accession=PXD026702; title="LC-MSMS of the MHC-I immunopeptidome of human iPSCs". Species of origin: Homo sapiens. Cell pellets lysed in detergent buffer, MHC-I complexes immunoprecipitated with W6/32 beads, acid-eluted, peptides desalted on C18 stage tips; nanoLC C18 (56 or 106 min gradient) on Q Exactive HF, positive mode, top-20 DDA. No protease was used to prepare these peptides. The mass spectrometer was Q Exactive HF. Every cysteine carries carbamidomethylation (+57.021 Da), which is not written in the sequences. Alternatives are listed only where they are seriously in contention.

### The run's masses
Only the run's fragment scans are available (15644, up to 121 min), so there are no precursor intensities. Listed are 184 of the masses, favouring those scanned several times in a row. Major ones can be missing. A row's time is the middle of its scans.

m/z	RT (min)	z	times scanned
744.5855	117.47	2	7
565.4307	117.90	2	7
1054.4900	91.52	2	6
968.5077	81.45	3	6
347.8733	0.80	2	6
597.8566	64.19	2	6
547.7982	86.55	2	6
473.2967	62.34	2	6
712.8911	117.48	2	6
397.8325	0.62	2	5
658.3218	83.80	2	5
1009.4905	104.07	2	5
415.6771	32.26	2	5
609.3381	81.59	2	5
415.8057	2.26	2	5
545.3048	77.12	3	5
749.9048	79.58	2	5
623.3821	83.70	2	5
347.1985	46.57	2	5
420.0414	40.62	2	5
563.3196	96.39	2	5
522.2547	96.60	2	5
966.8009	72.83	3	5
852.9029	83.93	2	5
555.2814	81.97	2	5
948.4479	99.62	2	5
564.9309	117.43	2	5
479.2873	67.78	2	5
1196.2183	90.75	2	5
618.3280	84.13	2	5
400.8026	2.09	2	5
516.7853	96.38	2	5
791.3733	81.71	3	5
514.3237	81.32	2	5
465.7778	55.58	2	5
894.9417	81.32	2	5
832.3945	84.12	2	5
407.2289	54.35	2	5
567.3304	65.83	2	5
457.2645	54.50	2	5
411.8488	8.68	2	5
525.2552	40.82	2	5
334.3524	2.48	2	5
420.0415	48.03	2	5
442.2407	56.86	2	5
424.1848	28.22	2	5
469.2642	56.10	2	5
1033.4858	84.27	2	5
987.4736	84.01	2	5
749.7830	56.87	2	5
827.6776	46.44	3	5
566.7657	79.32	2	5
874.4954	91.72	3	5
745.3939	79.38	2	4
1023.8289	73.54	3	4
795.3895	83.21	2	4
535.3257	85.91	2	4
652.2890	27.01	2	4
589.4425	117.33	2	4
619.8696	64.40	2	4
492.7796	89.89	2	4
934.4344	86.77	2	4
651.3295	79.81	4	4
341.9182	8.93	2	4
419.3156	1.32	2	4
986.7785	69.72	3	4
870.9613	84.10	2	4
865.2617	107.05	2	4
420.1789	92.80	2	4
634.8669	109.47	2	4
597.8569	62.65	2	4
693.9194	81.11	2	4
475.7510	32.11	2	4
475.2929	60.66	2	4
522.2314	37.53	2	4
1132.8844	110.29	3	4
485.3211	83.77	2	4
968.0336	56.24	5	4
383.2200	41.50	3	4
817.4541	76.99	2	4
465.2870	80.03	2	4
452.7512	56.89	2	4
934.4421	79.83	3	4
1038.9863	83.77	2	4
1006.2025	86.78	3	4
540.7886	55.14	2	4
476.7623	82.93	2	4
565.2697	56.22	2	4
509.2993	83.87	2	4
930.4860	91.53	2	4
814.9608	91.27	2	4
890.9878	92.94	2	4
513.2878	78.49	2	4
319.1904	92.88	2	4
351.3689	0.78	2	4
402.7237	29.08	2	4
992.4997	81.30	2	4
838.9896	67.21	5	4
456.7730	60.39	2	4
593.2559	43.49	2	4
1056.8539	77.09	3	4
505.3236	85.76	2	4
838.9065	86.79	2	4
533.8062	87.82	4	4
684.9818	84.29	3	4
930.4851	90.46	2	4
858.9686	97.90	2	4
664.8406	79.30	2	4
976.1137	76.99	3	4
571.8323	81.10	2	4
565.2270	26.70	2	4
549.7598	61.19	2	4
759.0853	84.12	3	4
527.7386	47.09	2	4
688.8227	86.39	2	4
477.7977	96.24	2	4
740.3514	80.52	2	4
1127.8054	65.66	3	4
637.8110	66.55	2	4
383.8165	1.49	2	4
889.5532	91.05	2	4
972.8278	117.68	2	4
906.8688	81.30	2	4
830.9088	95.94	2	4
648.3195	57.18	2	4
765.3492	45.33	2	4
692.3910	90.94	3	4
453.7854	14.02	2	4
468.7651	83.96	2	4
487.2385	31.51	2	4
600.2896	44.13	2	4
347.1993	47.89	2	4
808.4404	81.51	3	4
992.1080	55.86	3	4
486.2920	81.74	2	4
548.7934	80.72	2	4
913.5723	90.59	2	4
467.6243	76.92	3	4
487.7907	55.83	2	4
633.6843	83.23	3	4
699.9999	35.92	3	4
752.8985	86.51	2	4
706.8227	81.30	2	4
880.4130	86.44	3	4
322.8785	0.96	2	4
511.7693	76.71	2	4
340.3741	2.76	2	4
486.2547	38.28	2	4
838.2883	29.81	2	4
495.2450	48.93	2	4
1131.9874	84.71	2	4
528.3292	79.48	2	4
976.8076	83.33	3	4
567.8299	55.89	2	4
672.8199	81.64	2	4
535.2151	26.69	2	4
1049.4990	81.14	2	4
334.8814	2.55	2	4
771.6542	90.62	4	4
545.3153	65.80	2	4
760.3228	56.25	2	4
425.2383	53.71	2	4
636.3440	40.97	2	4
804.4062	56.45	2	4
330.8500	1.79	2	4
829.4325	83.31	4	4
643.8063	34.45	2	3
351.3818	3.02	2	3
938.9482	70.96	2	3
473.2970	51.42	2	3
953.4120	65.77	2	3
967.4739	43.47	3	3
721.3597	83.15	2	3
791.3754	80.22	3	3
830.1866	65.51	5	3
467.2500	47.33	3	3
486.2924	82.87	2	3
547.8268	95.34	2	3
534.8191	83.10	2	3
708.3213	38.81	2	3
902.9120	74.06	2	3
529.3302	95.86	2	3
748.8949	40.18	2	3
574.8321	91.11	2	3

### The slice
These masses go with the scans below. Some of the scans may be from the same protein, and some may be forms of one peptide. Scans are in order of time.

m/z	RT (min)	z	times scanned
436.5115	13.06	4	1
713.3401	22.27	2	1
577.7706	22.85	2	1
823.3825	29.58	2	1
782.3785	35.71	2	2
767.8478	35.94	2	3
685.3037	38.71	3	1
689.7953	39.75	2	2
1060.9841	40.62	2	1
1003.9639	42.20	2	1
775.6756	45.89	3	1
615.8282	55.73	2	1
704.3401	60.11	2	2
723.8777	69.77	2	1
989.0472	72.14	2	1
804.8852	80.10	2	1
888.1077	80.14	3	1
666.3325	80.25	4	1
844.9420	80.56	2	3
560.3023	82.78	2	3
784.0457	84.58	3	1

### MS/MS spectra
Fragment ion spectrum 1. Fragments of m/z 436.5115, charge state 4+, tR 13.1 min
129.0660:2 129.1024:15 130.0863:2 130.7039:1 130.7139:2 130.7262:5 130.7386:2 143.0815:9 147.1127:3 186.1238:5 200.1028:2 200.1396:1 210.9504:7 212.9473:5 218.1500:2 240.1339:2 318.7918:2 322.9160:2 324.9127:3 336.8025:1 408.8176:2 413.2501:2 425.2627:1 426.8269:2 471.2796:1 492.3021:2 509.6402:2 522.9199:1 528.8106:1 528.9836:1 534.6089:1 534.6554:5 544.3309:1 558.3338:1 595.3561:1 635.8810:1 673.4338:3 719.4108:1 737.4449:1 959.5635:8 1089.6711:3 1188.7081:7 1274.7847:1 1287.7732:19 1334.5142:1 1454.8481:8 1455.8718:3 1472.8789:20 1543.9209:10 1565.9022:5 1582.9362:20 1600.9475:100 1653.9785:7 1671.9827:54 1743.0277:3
Putative peptide: AAGAGKVTKSAQKAQKAK (confident, 99%)
Identified fragments: 147.1127 y1, 218.1500 y2, 673.4338 y6, 959.5635 y9, 544.3309 y10++, 1188.7081 y11, 1287.7732 y12, 1472.8789 y14, 1543.9209 y15, 1600.9475 y16, 1671.9827 y17, 143.0815 b2, 200.1028 b3, 129.1024 y1-H2O, 130.0863 y1-NH3, 200.1396 y2-H2O, 471.2796 y9-H2O++, 635.8810 y12-NH3++, 1455.8718 y14-NH3, 1582.9362 y16-H2O, 1653.9785 y17-H2O, 1743.0277 p, 129.0660 internal AG, 186.1238 internal GK

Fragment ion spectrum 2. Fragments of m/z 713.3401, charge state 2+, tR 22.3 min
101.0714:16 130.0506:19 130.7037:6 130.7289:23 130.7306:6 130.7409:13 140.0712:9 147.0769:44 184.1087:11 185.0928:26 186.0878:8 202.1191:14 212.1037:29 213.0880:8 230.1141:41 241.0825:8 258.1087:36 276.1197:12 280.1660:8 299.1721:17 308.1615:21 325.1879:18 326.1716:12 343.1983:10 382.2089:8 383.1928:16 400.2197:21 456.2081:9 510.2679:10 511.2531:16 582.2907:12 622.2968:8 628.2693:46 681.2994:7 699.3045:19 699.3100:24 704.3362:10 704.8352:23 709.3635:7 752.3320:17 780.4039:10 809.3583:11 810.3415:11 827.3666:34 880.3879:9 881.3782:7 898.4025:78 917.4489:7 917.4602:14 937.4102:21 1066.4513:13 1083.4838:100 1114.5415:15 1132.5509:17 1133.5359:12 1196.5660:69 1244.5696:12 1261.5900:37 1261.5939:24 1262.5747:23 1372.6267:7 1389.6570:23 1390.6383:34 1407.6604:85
Putative peptide: QTLGQAQAHSQEQ (confident, 99%)
Identified fragments: 147.0769 y1, 276.1197 y2, 628.2693 y5, 699.3045 y6, 827.3666 y7, 898.4025 y8, 1083.4838 y10, 1196.5660 y11, 230.1141 b2, 343.1983 b3, 400.2197 b4, 130.0506 y1-NH3, 258.1087 y2-H2O, 681.2994 y6-H2O, 809.3583 y7-H2O, 810.3415 y7-NH3, 880.3879 y8-H2O, 881.3782 y8-NH3, 1066.4513 y10-NH3, 212.1037 b2-H2O, 213.0880 b2-NH3, 325.1879 b3-H2O, 326.1716 b3-NH3, 382.2089 b4-H2O, 383.1928 b4-NH3, 510.2679 b5-H2O, 511.2531 b5-NH3, 582.2907 b6-NH3, 709.3635 b7-H2O, 780.4039 b8-H2O, 917.4602 b9-H2O, 1132.5509 b11-H2O, 1133.5359 b11-NH3, 1261.5939 b12-H2O, 1262.5747 b12-NH3, 101.0714 a1, 202.1191 a2, 704.3362 p-H2O++, 186.0878 internal GQ, 299.1721 internal LGQ

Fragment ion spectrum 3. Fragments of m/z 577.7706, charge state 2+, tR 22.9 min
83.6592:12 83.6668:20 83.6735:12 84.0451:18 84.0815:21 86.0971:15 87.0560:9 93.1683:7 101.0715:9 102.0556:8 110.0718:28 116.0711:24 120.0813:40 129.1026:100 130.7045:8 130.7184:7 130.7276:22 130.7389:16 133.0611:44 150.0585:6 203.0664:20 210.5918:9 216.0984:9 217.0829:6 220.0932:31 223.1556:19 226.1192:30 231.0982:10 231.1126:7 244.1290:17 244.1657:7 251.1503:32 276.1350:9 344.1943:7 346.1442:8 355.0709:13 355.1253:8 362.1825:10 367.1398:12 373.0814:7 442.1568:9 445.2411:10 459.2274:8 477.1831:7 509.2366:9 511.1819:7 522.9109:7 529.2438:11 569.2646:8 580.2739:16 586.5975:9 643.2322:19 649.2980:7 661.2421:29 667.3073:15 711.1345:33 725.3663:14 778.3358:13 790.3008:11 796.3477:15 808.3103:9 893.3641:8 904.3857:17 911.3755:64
Putative peptide: HLEEASEDKP (confident, 99%)
Identified fragments: 116.0711 y1, 244.1657 y2, 904.3857 y8, 251.1503 b2, 509.2366 b4, 580.2739 b5, 667.3073 b6, 796.3477 b7, 911.3755 b8, 362.1825 b3-H2O, 649.2980 b6-H2O, 778.3358 b7-H2O, 893.3641 b8-H2O, 223.1556 a2, 84.0451 imm(E-H2O), 84.0815 imm(K-NH3), 86.0971 imm(L/I), 102.0556 imm(E), 110.0718 imm(H)

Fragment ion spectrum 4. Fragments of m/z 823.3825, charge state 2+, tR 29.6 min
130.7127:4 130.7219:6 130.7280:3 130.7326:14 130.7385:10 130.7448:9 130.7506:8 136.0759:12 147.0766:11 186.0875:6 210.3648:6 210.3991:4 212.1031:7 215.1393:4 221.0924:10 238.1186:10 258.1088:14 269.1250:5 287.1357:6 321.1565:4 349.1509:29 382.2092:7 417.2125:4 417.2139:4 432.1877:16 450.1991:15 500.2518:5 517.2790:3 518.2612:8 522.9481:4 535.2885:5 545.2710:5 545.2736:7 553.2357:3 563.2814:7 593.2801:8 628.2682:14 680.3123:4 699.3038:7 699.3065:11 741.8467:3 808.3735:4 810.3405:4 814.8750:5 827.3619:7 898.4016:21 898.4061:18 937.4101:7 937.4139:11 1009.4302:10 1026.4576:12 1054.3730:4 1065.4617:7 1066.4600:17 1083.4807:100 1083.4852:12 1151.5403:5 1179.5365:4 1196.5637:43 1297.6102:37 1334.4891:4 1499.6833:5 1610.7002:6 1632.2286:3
Relative to scan 2, the neutral mass is about 220.08 Da heavier. Recurring here: scan 2's y1, y5, y6, y7, y8, y10 and y11. Shifted by that mass: that scan's b2 to 450.1991 (b4 here), b3 to 563.2814 (b5 here).
Putative peptide: YGQTLGQAQAHSQEQ (confident, 99%)
Identified fragments: 147.0766 y1, 628.2682 y5, 699.3065 y6, 827.3619 y7, 898.4016 y8, 1026.4576 y9, 1083.4807 y10, 1196.5637 y11, 1297.6102 y12, 741.8467 y14++, 221.0924 b2, 349.1509 b3, 450.1991 b4, 563.2814 b5, 1499.6833 b14, 258.1088 y2-H2O, 810.3405 y7-NH3, 1009.4302 y9-NH3, 1065.4617 y10-H2O, 1066.4600 y10-NH3, 1179.5365 y11-NH3, 432.1877 b4-H2O, 545.2710 b5-H2O, 321.1565 a3, 535.2885 a5, 814.8750 p-NH3++, 186.0875 internal GQ, 215.1393 internal TL, 269.1250 internal GQT-H2O, 287.1357 internal GQT, 136.0759 imm(Y)

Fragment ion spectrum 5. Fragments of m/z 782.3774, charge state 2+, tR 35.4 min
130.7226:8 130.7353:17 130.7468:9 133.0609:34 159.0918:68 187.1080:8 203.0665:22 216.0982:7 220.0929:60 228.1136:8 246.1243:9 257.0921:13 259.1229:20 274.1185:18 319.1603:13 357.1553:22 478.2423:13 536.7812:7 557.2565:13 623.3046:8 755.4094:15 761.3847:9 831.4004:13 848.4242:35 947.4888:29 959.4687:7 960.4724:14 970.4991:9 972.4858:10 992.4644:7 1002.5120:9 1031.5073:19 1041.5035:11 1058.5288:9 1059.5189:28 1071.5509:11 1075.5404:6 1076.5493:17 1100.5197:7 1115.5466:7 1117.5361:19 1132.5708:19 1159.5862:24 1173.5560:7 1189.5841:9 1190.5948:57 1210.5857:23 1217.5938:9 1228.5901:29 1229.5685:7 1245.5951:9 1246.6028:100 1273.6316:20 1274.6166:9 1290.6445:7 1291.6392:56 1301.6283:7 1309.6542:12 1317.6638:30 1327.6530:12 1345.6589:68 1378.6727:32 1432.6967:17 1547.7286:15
Putative peptide: WSTGGQVSRASQVSN (confident, 99%)
Identified fragments: 133.0609 y1, 220.0929 y2, 319.1603 y3, 761.3847 y7, 848.4242 y8, 947.4888 y9, 1075.5404 y10, 1132.5708 y11, 1189.5841 y12, 1290.6445 y13, 274.1185 b2, 959.4687 b9, 1117.5361 b11, 1245.5951 b12, 623.3046 b12++, 203.0665 y2-NH3, 831.4004 y8-NH3, 1058.5288 y10-NH3, 1115.5466 y11-NH3, 357.1553 b3-H2O, 1100.5197 b11-NH3, 1327.6530 b13-NH3, 246.1243 a2, 1217.5938 a12, 187.1080 internal VS, 216.0982 internal SQ, 159.0918 imm(W)

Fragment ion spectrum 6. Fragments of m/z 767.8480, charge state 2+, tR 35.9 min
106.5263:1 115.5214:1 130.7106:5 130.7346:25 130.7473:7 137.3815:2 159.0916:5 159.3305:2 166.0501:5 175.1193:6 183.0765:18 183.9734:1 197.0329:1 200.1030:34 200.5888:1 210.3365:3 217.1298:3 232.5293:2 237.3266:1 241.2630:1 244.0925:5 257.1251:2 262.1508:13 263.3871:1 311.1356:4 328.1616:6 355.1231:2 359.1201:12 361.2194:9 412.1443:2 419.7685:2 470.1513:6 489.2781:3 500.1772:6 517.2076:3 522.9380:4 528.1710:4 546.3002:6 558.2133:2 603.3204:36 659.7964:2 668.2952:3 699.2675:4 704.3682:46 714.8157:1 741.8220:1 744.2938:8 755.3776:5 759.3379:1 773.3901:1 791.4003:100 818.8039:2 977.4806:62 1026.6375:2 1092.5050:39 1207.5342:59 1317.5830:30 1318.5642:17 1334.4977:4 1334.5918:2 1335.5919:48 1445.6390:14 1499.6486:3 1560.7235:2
Putative peptide: AQQDDWSTGGQVSR (confident, 99%)
Identified fragments: 175.1193 y1, 262.1508 y2, 361.2194 y3, 489.2781 y4, 546.3002 y5, 603.3204 y6, 704.3682 y7, 791.4003 y8, 977.4806 y9, 1092.5050 y10, 1207.5342 y11, 1335.5919 y12, 668.2952 y12++, 200.1030 b2, 328.1616 b3, 558.2133 b5, 744.2938 b6, 773.3901 y8-H2O, 1317.5830 y12-H2O, 1318.5642 y12-NH3, 1445.6390 y13-H2O, 183.0765 b2-NH3, 311.1356 b3-NH3, 759.3379 p-NH3++, 244.0925 internal QD, 257.1251 internal QQ, 359.1201 internal QDD, 159.0916 imm(W)

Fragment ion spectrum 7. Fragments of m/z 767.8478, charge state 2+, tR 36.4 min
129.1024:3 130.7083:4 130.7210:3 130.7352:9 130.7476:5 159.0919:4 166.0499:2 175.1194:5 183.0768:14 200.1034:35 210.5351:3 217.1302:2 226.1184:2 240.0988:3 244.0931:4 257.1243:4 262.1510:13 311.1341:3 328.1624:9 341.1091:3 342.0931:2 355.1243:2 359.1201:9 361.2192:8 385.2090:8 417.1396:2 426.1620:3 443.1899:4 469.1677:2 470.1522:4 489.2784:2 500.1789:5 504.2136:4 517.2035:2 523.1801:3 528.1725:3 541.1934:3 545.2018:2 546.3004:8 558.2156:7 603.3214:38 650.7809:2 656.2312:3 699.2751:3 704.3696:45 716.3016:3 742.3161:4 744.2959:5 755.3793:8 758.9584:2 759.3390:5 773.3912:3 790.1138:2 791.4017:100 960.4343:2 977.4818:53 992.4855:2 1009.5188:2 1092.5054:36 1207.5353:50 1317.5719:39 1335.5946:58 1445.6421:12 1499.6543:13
The same precursor as scan 6 and at about the same time. Shared peaks include scan 6's y5, y6, y7, y8, y9, y10, y11 and y12.
Putative peptide: AQQDDWSTGGQVSR (confident, 99%)
Identified fragments: 175.1194 y1, 262.1510 y2, 361.2192 y3, 489.2784 y4, 546.3004 y5, 603.3214 y6, 704.3696 y7, 791.4017 y8, 977.4818 y9, 1092.5054 y10, 1207.5353 y11, 1335.5946 y12, 200.1034 b2, 328.1624 b3, 443.1899 b4, 558.2156 b5, 744.2959 b6, 773.3912 y8-H2O, 1317.5719 y12-H2O, 1445.6421 y13-H2O, 183.0768 b2-NH3, 311.1341 b3-NH3, 426.1620 b4-NH3, 541.1934 b5-NH3, 716.3016 a6, 759.3390 p-NH3++, 244.0931 internal QD, 257.1243 internal QQ, 359.1201 internal QDD, 417.1396 internal DDW, 545.2018 internal QDDW, 159.0919 imm(W)

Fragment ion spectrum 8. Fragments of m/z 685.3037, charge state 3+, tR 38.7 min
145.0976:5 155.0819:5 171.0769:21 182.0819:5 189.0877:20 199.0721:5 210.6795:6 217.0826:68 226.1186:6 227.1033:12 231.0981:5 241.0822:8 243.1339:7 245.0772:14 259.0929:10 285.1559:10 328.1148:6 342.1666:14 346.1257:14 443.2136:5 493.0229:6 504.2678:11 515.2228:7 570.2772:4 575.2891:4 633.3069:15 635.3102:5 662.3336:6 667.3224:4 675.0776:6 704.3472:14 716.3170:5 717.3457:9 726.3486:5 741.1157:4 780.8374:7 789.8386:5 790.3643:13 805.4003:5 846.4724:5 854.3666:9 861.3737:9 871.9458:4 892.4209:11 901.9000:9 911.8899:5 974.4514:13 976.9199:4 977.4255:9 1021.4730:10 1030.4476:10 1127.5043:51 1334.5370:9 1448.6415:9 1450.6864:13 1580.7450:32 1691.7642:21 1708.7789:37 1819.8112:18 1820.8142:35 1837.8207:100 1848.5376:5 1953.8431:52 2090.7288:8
Putative peptide: TDEEEETAKESTAEKDEL (confident, 99%)
Identified fragments: 504.2678 y4, 633.3069 y5, 704.3472 y6, 805.4003 y7, 892.4209 y8, 1021.4730 y9, 575.2891 y10++, 1450.6864 y13, 790.3643 y14++, 1708.7789 y15, 1837.8207 y16, 976.9199 y17++, 217.0826 b2, 346.1257 b3, 243.1339 y2-H2O, 717.3457 y13-NH3++, 1691.7642 y15-NH3, 1819.8112 y16-H2O, 1820.8142 y16-NH3, 199.0721 b2-H2O, 328.1148 b3-H2O, 189.0877 a2, 231.0981 internal ET, 241.0822 internal EE-H2O, 245.0772 internal DE, 259.0929 internal EE, 977.4255 y17++ isotope

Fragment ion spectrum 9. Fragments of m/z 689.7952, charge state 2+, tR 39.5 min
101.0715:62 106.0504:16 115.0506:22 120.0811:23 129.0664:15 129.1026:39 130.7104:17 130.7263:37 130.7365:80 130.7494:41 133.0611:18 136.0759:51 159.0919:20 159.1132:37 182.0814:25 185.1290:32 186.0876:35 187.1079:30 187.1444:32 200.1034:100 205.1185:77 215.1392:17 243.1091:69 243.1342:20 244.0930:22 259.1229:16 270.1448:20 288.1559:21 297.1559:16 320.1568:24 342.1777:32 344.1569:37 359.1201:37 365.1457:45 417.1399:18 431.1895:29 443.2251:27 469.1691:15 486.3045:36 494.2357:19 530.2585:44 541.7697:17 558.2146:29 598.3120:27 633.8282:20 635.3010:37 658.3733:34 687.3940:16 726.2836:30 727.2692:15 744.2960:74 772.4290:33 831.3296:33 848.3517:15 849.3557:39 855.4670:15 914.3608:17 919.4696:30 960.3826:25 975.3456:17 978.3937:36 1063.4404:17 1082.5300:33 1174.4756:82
Compared with scan 7, this peptide measures about 156.11 Da lighter. Recurring here: scan 7's b2, b5 and b6. Shifted by that mass: scan 7's y2 to 106.0504 (y1 here), y3 to 205.1185 (y2 here), y8 to 635.3010 (y7 here).
Putative peptide: AQQDDWSTGGQVS (confident, 99%)
Identified fragments: 106.0504 y1, 205.1185 y2, 635.3010 y7, 200.1034 b2, 558.2146 b5, 744.2960 b6, 831.3296 b7, 1174.4756 b11, 187.1079 y2-H2O, 530.2585 y6-H2O, 726.2836 b6-H2O, 727.2692 b6-NH3, 914.3608 b8-H2O, 243.1091 internal GGQ, 342.1777 internal GGQV, 344.1569 internal TGGQ, 359.1201 internal QDD, 417.1399 internal DDW, 101.0715 imm(Q), 159.0919 imm(W)

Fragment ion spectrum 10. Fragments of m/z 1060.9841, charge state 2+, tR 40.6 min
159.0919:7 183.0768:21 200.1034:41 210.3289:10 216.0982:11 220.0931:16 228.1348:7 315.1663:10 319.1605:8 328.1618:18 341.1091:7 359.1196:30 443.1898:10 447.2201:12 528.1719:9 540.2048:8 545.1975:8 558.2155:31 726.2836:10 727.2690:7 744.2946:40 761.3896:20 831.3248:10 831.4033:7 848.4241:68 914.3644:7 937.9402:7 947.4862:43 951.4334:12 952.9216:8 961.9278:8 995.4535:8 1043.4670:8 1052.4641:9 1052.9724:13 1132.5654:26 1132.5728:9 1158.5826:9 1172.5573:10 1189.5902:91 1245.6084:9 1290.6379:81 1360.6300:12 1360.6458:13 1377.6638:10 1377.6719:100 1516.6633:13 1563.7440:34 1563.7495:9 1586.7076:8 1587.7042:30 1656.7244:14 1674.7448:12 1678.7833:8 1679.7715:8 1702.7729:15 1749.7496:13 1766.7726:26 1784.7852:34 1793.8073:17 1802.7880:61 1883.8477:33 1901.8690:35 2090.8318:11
Against scan 5, the neutral mass is about 557.21 Da heavier. Recurring here: that scan's y2, y3, y7, y8, y9, y11, y12 and y13. Moved by the same mass: that scan's b2 to 831.3248 (b7 here), b9 to 1516.6633 (b14 here), b11 to 1674.7448 (b16 here), b12 to 1802.7880 (b17 here).
Putative peptide: AQQDDWSTGGQVSRASQVSN (confident, 99%)
Identified fragments: 220.0931 y2, 319.1605 y3, 447.2201 y4, 761.3896 y7, 848.4241 y8, 947.4862 y9, 1132.5728 y11, 1189.5902 y12, 1290.6379 y13, 1377.6719 y14, 1563.7495 y15, 1678.7833 y16, 1793.8073 y17, 200.1034 b2, 328.1618 b3, 443.1898 b4, 558.2155 b5, 744.2946 b6, 831.3248 b7, 1516.6633 b14, 1587.7042 b15, 1674.7448 b16, 1802.7880 b17, 1901.8690 b18, 951.4334 b18++, 831.4033 y8-NH3, 1172.5573 y12-NH3, 1360.6458 y14-NH3, 952.9216 y18-NH3++, 183.0768 b2-NH3, 540.2048 b5-H2O, 726.2836 b6-H2O, 727.2690 b6-NH3, 914.3644 b8-H2O, 1656.7244 b16-H2O, 1784.7852 b17-H2O, 1883.8477 b18-H2O, 1052.4641 p-NH3++, 216.0982 internal SQ, 228.1348 internal QV, 315.1663 internal QVS, 359.1196 internal QDD, 545.1975 internal QDDW, 159.0919 imm(W), 1052.9724 p-NH3++ isotope

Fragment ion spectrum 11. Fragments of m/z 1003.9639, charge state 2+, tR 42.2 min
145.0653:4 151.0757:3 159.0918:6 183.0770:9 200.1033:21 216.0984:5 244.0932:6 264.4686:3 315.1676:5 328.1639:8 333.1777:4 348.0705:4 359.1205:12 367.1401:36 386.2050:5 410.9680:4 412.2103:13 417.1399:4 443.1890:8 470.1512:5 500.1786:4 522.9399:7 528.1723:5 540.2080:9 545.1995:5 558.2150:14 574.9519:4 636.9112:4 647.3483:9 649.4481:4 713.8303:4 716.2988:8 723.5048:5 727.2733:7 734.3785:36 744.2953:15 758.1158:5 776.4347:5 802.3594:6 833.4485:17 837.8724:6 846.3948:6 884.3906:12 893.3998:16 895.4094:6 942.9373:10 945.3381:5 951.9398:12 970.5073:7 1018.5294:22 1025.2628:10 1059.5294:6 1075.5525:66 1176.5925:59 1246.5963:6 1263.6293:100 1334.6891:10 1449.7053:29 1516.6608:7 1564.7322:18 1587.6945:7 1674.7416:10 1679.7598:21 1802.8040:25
Relative to scan 10, this peptide measures about 114.04 Da lighter. The peaks in common include that scan's b3, b4, b5, b6, b14, b15, b16 and b17. Shifted by that mass: scan 10's y4 to 333.1777 (y3 here), y7 to 647.3483 (y6 here), y8 to 734.3785 (y7 here), y9 to 833.4485 (y8 here), y11 to 1018.5294 (y10 here).
Putative peptide: AQQDDWSTGGQVSRASQVS (confident, 99%)
Identified fragments: 333.1777 y3, 647.3483 y6, 734.3785 y7, 833.4485 y8, 1018.5294 y10, 1075.5525 y11, 1176.5925 y12, 1263.6293 y13, 1449.7053 y14, 1564.7322 y15, 1679.7598 y16, 200.1033 b2, 328.1639 b3, 443.1890 b4, 558.2150 b5, 744.2953 b6, 1516.6608 b14, 1587.6945 b15, 1674.7416 b16, 837.8724 b16++, 1802.8040 b17, 315.1676 y3-H2O, 1246.5963 y13-NH3, 895.4094 y17-H2O++, 183.0770 b2-NH3, 540.2080 b5-H2O, 727.2733 b6-NH3, 893.3998 b17-NH3++, 942.9373 b18-NH3++, 716.2988 a6, 216.0984 internal SQ, 244.0932 internal QD, 359.1205 internal QDD, 386.2050 internal ASQV, 417.1399 internal DDW, 545.1995 internal QDDW, 159.0918 imm(W)

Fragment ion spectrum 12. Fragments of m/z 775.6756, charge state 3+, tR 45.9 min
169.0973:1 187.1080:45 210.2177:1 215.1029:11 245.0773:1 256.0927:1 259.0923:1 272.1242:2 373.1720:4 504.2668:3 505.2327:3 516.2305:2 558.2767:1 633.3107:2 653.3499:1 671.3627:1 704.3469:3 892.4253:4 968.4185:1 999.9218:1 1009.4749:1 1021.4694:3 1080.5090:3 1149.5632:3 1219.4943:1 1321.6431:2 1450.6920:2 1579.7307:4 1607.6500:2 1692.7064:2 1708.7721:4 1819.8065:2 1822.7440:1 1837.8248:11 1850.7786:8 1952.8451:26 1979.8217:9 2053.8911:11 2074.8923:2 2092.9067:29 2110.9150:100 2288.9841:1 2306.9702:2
Against scan 8, the neutral mass is about 271.12 Da heavier. The peaks in common include scan 8's y4, y5, y6, y8, y9, y13, y15 and y16.
Putative peptide: DVGTDEEEETAKESTAEKDEL (confident, 99%)
Identified fragments: 504.2668 y4, 633.3107 y5, 704.3469 y6, 892.4253 y8, 1021.4694 y9, 1149.5632 y10, 1321.6431 y12, 1450.6920 y13, 1579.7307 y14, 1708.7721 y15, 1837.8248 y16, 1952.8451 y17, 2053.8911 y18, 2110.9150 y19, 215.1029 b2, 272.1242 b3, 373.1720 b4, 1692.7064 b16, 1819.8065 y16-H2O, 968.4185 y17-NH3++, 2092.9067 y19-H2O, 187.1080 a2, 245.0773 internal DE, 259.0923 internal EE

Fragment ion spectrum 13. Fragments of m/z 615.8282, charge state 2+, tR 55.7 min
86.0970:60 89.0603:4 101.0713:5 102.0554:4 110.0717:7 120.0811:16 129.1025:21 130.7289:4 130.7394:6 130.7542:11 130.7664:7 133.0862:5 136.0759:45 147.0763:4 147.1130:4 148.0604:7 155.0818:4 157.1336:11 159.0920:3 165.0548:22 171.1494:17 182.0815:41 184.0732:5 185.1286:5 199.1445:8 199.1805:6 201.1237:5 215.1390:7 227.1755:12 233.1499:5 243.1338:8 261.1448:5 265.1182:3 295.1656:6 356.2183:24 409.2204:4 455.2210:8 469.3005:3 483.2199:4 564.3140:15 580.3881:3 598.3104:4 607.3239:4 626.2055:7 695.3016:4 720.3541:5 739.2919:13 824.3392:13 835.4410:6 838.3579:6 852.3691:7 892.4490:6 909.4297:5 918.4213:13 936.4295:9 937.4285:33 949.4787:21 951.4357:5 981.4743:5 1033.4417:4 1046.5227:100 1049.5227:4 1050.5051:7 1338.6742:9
Putative peptide: ALPGDNVGFNVK (probable, 90%)
Identified fragments: 147.1130 y1, 564.3140 y5, 892.4490 y8, 949.4787 y9, 1046.5227 y10, 185.1286 b2, 129.1025 y1-H2O, 157.1336 a2, 607.3239 p-NH3++, 483.2199 internal PGDNV, 86.0970 imm(L/I), 120.0811 imm(F)

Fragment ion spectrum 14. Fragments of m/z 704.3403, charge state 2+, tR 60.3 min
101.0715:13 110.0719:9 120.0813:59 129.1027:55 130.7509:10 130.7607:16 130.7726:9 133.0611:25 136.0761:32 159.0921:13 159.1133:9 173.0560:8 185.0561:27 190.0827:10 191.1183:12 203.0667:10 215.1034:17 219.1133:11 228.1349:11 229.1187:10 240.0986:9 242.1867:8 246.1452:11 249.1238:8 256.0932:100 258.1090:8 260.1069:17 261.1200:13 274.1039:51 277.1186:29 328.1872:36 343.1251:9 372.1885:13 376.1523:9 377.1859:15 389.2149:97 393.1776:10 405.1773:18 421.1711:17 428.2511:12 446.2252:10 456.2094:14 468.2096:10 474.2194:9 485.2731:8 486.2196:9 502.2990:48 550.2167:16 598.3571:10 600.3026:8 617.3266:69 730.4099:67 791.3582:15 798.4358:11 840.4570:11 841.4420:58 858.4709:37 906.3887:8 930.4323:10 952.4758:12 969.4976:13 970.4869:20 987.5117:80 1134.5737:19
Putative peptide: DSAFEQLDIKAGN (confident, 99%)
Identified fragments: 133.0611 y1, 190.0827 y2, 261.1200 y3, 389.2149 y4, 502.2990 y5, 617.3266 y6, 730.4099 y7, 858.4709 y8, 987.5117 y9, 1134.5737 y10, 203.0667 b2, 274.1039 b3, 421.1711 b4, 550.2167 b5, 791.3582 b7, 906.3887 b8, 173.0560 y2-NH3, 372.1885 y4-NH3, 485.2731 y5-NH3, 600.3026 y6-NH3, 840.4570 y8-H2O, 841.4420 y8-NH3, 969.4976 y9-H2O, 970.4869 y9-NH3, 185.0561 b2-H2O, 256.0932 b3-H2O, 393.1776 a4, 191.1183 internal AF-CO, 219.1133 internal AF, 229.1187 internal LD, 240.0986 internal EQ-H2O, 242.1867 internal IK, 249.1238 internal FE-CO, 258.1090 internal EQ, 277.1186 internal FE, 405.1773 internal FEQ, 428.2511 internal DIKA, 486.2196 internal EQLD, 101.0715 imm(Q), 120.0813 imm(F)

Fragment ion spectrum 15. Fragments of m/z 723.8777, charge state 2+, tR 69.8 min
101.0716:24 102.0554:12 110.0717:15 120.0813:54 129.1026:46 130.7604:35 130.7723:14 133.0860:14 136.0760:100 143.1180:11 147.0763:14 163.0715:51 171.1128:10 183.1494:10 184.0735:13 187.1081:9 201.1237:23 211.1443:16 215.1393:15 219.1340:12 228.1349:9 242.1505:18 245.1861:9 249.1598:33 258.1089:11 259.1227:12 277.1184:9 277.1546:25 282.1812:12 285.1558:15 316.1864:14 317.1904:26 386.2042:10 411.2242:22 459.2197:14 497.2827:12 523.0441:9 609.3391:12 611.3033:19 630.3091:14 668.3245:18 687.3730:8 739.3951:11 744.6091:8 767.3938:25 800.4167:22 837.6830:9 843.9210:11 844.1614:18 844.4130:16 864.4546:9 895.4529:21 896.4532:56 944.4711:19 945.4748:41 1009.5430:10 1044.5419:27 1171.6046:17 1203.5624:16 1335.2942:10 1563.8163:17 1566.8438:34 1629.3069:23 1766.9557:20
Putative peptide: IYPLAEAEGVQISG (probable, 90%)
Identified fragments: 163.0715 y2, 277.1546 b2, 687.3730 b6, 944.4711 b9, 1171.6046 b11, 386.2042 y4-H2O, 249.1598 a2, 258.1089 internal AEG, 282.1812 internal PLA, 285.1558 internal GVQ, 411.2242 internal PLAE, 611.3033 internal PLAEAE, 101.0716 imm(Q), 102.0554 imm(E), 136.0760 imm(Y)

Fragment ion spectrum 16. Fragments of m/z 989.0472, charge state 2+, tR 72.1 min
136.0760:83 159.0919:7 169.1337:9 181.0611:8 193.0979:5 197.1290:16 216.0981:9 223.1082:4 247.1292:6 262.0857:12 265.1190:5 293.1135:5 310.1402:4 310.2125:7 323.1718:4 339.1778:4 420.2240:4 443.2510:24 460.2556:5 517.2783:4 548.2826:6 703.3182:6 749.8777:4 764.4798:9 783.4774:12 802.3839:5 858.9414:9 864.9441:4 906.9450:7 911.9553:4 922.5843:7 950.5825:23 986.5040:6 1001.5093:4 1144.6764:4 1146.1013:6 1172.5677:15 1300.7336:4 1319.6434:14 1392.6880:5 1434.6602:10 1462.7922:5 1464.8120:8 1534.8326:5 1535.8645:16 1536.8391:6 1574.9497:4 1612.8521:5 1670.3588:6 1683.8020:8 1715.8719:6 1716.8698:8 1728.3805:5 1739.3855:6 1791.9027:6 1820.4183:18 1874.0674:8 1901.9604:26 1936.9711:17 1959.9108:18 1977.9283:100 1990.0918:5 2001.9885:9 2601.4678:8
Putative peptide: VIILNHPGQISAGYAPVLD (unlikely, 35%)
Identified fragments: 247.1292 y2, 443.2510 y4, 1300.7336 b13, 1534.8326 b15, 136.0760 imm(Y)

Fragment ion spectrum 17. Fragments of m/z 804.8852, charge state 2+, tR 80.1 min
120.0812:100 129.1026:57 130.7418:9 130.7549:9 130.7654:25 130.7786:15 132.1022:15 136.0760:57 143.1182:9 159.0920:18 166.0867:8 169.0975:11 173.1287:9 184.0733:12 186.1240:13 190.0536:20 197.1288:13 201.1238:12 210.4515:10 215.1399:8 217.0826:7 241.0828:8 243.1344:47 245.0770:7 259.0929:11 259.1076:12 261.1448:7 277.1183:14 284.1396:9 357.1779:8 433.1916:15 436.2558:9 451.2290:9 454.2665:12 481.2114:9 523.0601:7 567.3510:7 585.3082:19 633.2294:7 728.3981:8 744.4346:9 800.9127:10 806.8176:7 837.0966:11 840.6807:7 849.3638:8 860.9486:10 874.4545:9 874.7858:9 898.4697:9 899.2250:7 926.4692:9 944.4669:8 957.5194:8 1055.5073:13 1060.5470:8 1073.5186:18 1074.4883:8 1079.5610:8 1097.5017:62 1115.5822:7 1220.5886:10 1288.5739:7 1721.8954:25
Putative peptide: EGKLEGLTDEFEEL (possible, 60%)
Identified fragments: 132.1022 y1, 261.1448 y2, 243.1344 y2-H2O, 1055.5073 b10-NH3, 120.0812 imm(F)

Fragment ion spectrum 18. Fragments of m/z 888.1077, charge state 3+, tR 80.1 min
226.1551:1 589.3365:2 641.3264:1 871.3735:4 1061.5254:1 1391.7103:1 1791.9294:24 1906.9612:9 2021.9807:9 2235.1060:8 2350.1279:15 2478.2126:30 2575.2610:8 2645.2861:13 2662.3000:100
Putative peptide: SPKDNVDDPTGNFRSGPLTGWRVF (probable, 90%)
Identified fragments: 1791.9294 y16, 1906.9612 y17, 2021.9807 y18, 2235.1060 y20, 2350.1279 y21, 2478.2126 y22, 2575.2610 y23, 641.3264 b6, 871.3735 b8, 2662.3000 p, 226.1551 internal PK

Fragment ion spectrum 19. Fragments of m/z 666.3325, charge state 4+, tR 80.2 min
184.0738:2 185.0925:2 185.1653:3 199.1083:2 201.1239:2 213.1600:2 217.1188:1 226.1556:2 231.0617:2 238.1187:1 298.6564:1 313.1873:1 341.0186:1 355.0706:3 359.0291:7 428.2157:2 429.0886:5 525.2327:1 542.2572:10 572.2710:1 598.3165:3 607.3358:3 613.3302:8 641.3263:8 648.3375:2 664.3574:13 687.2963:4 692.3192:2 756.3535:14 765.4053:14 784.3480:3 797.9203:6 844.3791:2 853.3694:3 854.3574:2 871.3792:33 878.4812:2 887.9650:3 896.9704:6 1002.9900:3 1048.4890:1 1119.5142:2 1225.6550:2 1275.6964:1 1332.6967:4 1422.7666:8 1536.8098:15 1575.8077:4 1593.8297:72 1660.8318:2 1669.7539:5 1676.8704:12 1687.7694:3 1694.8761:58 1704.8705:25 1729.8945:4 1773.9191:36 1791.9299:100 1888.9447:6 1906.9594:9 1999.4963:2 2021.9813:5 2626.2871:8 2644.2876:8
Same neutral mass as scan 18, in a different charge state and at about the same time. Recurring here: that scan's b6, b8, y16, y17 and y18.
Putative peptide: SPKDNVDDPTGNFRSGPLTGWRVF (confident, 99%)
Identified fragments: 607.3358 y4, 664.3574 y5, 765.4053 y6, 878.4812 y7, 1275.6964 y11, 1422.7666 y12, 1536.8098 y13, 1593.8297 y14, 1694.8761 y15, 1791.9299 y16, 1906.9594 y17, 2021.9813 y18, 185.0925 b2, 313.1873 b3, 428.2157 b4, 542.2572 b5, 641.3263 b6, 756.3535 b7, 871.3792 b8, 1687.7694 b16, 1575.8077 y14-H2O, 1676.8704 y15-H2O, 1773.9191 y16-H2O, 1888.9447 y17-H2O, 1002.9900 y18-NH3++, 525.2327 b5-NH3, 853.3694 b8-H2O, 854.3574 b8-NH3, 1669.7539 b16-H2O, 613.3302 a6, 199.1083 internal PT, 226.1556 internal PK, 231.0617 internal DD

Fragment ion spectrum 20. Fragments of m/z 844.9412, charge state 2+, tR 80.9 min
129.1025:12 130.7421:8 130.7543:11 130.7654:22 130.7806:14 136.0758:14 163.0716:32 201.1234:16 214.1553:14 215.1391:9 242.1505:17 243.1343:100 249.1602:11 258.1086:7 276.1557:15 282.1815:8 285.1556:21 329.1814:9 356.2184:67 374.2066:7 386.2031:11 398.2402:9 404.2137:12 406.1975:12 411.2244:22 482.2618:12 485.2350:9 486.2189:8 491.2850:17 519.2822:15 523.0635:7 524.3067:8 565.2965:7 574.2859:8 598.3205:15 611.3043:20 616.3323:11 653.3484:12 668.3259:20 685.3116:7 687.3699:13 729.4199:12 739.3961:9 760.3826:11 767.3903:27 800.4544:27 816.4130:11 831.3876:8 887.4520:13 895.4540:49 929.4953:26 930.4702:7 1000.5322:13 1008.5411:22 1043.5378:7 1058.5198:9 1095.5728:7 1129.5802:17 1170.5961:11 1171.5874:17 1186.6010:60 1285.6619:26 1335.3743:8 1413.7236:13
Against scan 15, the neutral mass is about 242.13 Da heavier. Recurring here: scan 15's y2. Shifted by that mass: scan 15's b2 to 519.2822 (b4 here), b6 to 929.4953 (b8 here), b9 to 1186.6010 (b11 here), b11 to 1413.7236 (b13 here).
Putative peptide: IEIYPLAEAEGVQISG (confident, 99%)
Identified fragments: 163.0716 y2, 276.1557 y3, 404.2137 y4, 760.3826 y8, 1170.5961 y12, 243.1343 b2, 356.2184 b3, 519.2822 b4, 616.3323 b5, 729.4199 b6, 800.4544 b7, 929.4953 b8, 1000.5322 b9, 1129.5802 b10, 1186.6010 b11, 1285.6619 b12, 1413.7236 b13, 386.2031 y4-H2O, 598.3205 b5-H2O, 215.1391 a2, 491.2850 a4, 201.1234 internal IS, 214.1553 internal QI-CO, 242.1505 internal QI, 258.1086 internal AEG, 282.1815 internal PLA, 285.1556 internal GVQ, 329.1814 internal QIS, 374.2066 internal IYP, 398.2402 internal GVQI, 406.1975 internal EIY, 411.2244 internal PLAE, 482.2618 internal PLAEA, 611.3043 internal PLAEAE, 136.0758 imm(Y)

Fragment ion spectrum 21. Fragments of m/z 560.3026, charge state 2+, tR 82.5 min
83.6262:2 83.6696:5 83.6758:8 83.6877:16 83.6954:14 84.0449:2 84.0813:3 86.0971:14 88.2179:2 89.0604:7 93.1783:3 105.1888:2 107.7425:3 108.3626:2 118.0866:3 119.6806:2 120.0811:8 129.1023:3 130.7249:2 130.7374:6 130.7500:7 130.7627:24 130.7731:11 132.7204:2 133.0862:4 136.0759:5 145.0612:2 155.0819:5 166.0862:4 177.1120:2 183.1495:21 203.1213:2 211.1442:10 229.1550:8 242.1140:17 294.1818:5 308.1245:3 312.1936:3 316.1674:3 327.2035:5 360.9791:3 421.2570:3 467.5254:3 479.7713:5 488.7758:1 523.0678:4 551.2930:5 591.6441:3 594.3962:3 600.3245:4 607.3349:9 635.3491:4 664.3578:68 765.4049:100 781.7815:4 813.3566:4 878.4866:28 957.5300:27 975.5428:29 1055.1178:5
Compared with scan 19, this peptide measures about 1542.71 Da lighter. Recurring here: that scan's y4, y5, y6 and y7. Moved by the same mass: scan 19's b16 to 145.0612 (b2 here).
Putative peptide: SGPLTGWRVF (confident, 99%)
Identified fragments: 166.0862 y1, 421.2570 y3, 607.3349 y4, 664.3578 y5, 765.4049 y6, 878.4866 y7, 975.5428 y8, 145.0612 b2, 242.1140 b3, 957.5300 y8-H2O, 551.2930 p-H2O++, 155.0819 internal GP, 183.1495 internal PL-CO, 211.1442 internal PL, 294.1818 internal PLT-H2O, 312.1936 internal PLT, 86.0971 imm(L/I), 120.0811 imm(F)

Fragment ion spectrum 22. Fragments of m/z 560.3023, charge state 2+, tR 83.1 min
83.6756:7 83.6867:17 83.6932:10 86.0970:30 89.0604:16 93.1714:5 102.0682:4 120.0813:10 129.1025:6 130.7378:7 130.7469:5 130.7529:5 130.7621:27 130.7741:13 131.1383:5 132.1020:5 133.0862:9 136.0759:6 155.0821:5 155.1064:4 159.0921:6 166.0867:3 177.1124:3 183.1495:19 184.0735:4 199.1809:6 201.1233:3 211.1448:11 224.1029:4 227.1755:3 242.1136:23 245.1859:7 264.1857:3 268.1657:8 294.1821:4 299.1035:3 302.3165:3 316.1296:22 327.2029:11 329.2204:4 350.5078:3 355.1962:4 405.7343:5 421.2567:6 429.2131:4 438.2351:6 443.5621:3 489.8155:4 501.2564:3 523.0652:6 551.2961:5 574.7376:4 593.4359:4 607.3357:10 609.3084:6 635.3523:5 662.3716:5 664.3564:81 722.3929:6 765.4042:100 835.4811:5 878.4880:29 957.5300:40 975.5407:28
Same precursor as scan 21. Shared peaks include scan 21's b3, y1, y3, y4, y5, y6, y7 and y8.
Putative peptide: SGPLTGWRVF (confident, 99%)
Identified fragments: 166.0867 y1, 421.2567 y3, 607.3357 y4, 664.3564 y5, 765.4042 y6, 878.4880 y7, 975.5407 y8, 242.1136 b3, 355.1962 b4, 957.5300 y8-H2O, 224.1029 b3-H2O, 438.2351 b5-H2O, 327.2029 a4, 551.2961 p-H2O++, 155.0821 internal GP, 183.1495 internal PL-CO, 211.1448 internal PL, 268.1657 internal GPL, 501.2564 internal TGWR, 86.0970 imm(L/I), 120.0813 imm(F), 159.0921 imm(W)

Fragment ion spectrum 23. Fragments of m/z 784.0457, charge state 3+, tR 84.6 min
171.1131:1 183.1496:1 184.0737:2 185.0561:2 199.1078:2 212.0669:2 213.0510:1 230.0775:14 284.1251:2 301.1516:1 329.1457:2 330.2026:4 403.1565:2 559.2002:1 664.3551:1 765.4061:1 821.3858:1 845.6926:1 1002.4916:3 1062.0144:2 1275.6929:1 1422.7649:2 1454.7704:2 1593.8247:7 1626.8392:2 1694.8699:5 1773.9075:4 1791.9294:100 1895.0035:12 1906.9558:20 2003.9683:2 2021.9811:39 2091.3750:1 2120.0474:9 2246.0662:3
Compared with scan 19, the neutral mass is about 312.19 Da lighter. The peaks in common include that scan's y6, y11, y12, y14, y15, y16, y17 and y18. Shifted by that mass: scan 19's b5 to 230.0775 (b2 here), b6 to 329.1457 (b3 here), b8 to 559.2002 (b5 here).
Putative peptide: DNVDDPTGNFRSGPLTGWRVF (confident, 99%)
Identified fragments: 664.3551 y5, 765.4061 y6, 1275.6929 y11, 1422.7649 y12, 1593.8247 y14, 1694.8699 y15, 1791.9294 y16, 1906.9558 y17, 2021.9811 y18, 230.0775 b2, 329.1457 b3, 559.2002 b5, 1773.9075 y16-H2O, 2003.9683 y18-H2O, 1002.4916 y18-H2O++, 212.0669 b2-H2O, 213.0510 b2-NH3, 301.1516 a3, 171.1131 internal PT-CO, 199.1078 internal PT

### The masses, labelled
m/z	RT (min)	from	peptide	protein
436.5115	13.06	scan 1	AAGAGKVTKSAQKAQKAK	EEF1A1 (or a close relative)
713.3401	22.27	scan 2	QTLGQAQAHSQEQ	FUBP3
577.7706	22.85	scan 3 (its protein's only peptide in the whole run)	HLEEASEDKP	SNX7 (rests on one peptide)
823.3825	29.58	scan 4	YGQTLGQAQAHSQEQ	FUBP3
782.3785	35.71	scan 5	WSTGGQVSRASQVSN	SCYL1
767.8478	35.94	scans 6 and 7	AQQDDWSTGGQVSR	SCYL1
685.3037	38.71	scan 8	TDEEEETAKESTAEKDEL	HSP90B1
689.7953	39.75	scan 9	AQQDDWSTGGQVS	SCYL1
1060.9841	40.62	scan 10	AQQDDWSTGGQVSRASQVSN	SCYL1
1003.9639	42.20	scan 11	AQQDDWSTGGQVSRASQVS	SCYL1
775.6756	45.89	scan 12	DVGTDEEEETAKESTAEKDEL	HSP90B1
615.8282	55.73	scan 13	ALPGDNVGFNVK	EEF1A1 (or a close relative)
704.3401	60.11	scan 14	DSAFEQLDIKAGN	WASHC2A (or a close relative)
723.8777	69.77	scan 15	IYPLAEAEGVQISG	ZNF574
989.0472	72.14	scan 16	VIILNHPGQISAGYAPVLD (only a guess)	EEF1A1 (or a close relative), if the peptide is right
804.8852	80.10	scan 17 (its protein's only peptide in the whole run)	EGKLEGLTDEFEEL (uncertain)	ANP32A (or a close relative), if the peptide is right (rests on one peptide)
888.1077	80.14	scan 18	SPKDNVDDPTGNFRSGPLTGWRVF	LMAN2
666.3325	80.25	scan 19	SPKDNVDDPTGNFRSGPLTGWRVF	LMAN2
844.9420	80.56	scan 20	IEIYPLAEAEGVQISG	ZNF574
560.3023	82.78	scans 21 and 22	SGPLTGWRVF	LMAN2
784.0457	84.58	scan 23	DNVDDPTGNFRSGPLTGWRVF	LMAN2

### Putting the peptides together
- Scans 1 and 13: 2 peptides of Elongation factor 1-alpha 1 (EEF1A1, P68104). These scans cover residues 302-313 and 445-462 of its 462 residues. Each could also come from a close relative. Scan 16 may belong here too.
- Scans 2 and 4: 2 peptides of Far upstream element-binding protein 3 (FUBP3, Q96I24). These scans cover residues 558-572 of its 572 residues.
- Scans 5, 6, 7, 9, 10 and 11: 5 peptides of N-terminal kinase-like protein (SCYL1, Q96KG9). These scans cover residues 661-680 of its 808 residues.
- Scans 8 and 12: 2 peptides of Endoplasmin (HSP90B1, P14625). These scans cover residues 783-803 of its 803 residues.
- Scans 15 and 20: 2 peptides of Zinc finger protein 574 (ZNF574, Q6ZN55). These scans cover residues 881-896 of its 896 residues.
- Scans 18, 19, 21, 22 and 23: 3 peptides of Vesicular integral-membrane protein VIP36 (LMAN2, Q12907). These scans cover residues 301-324 of its 356 residues.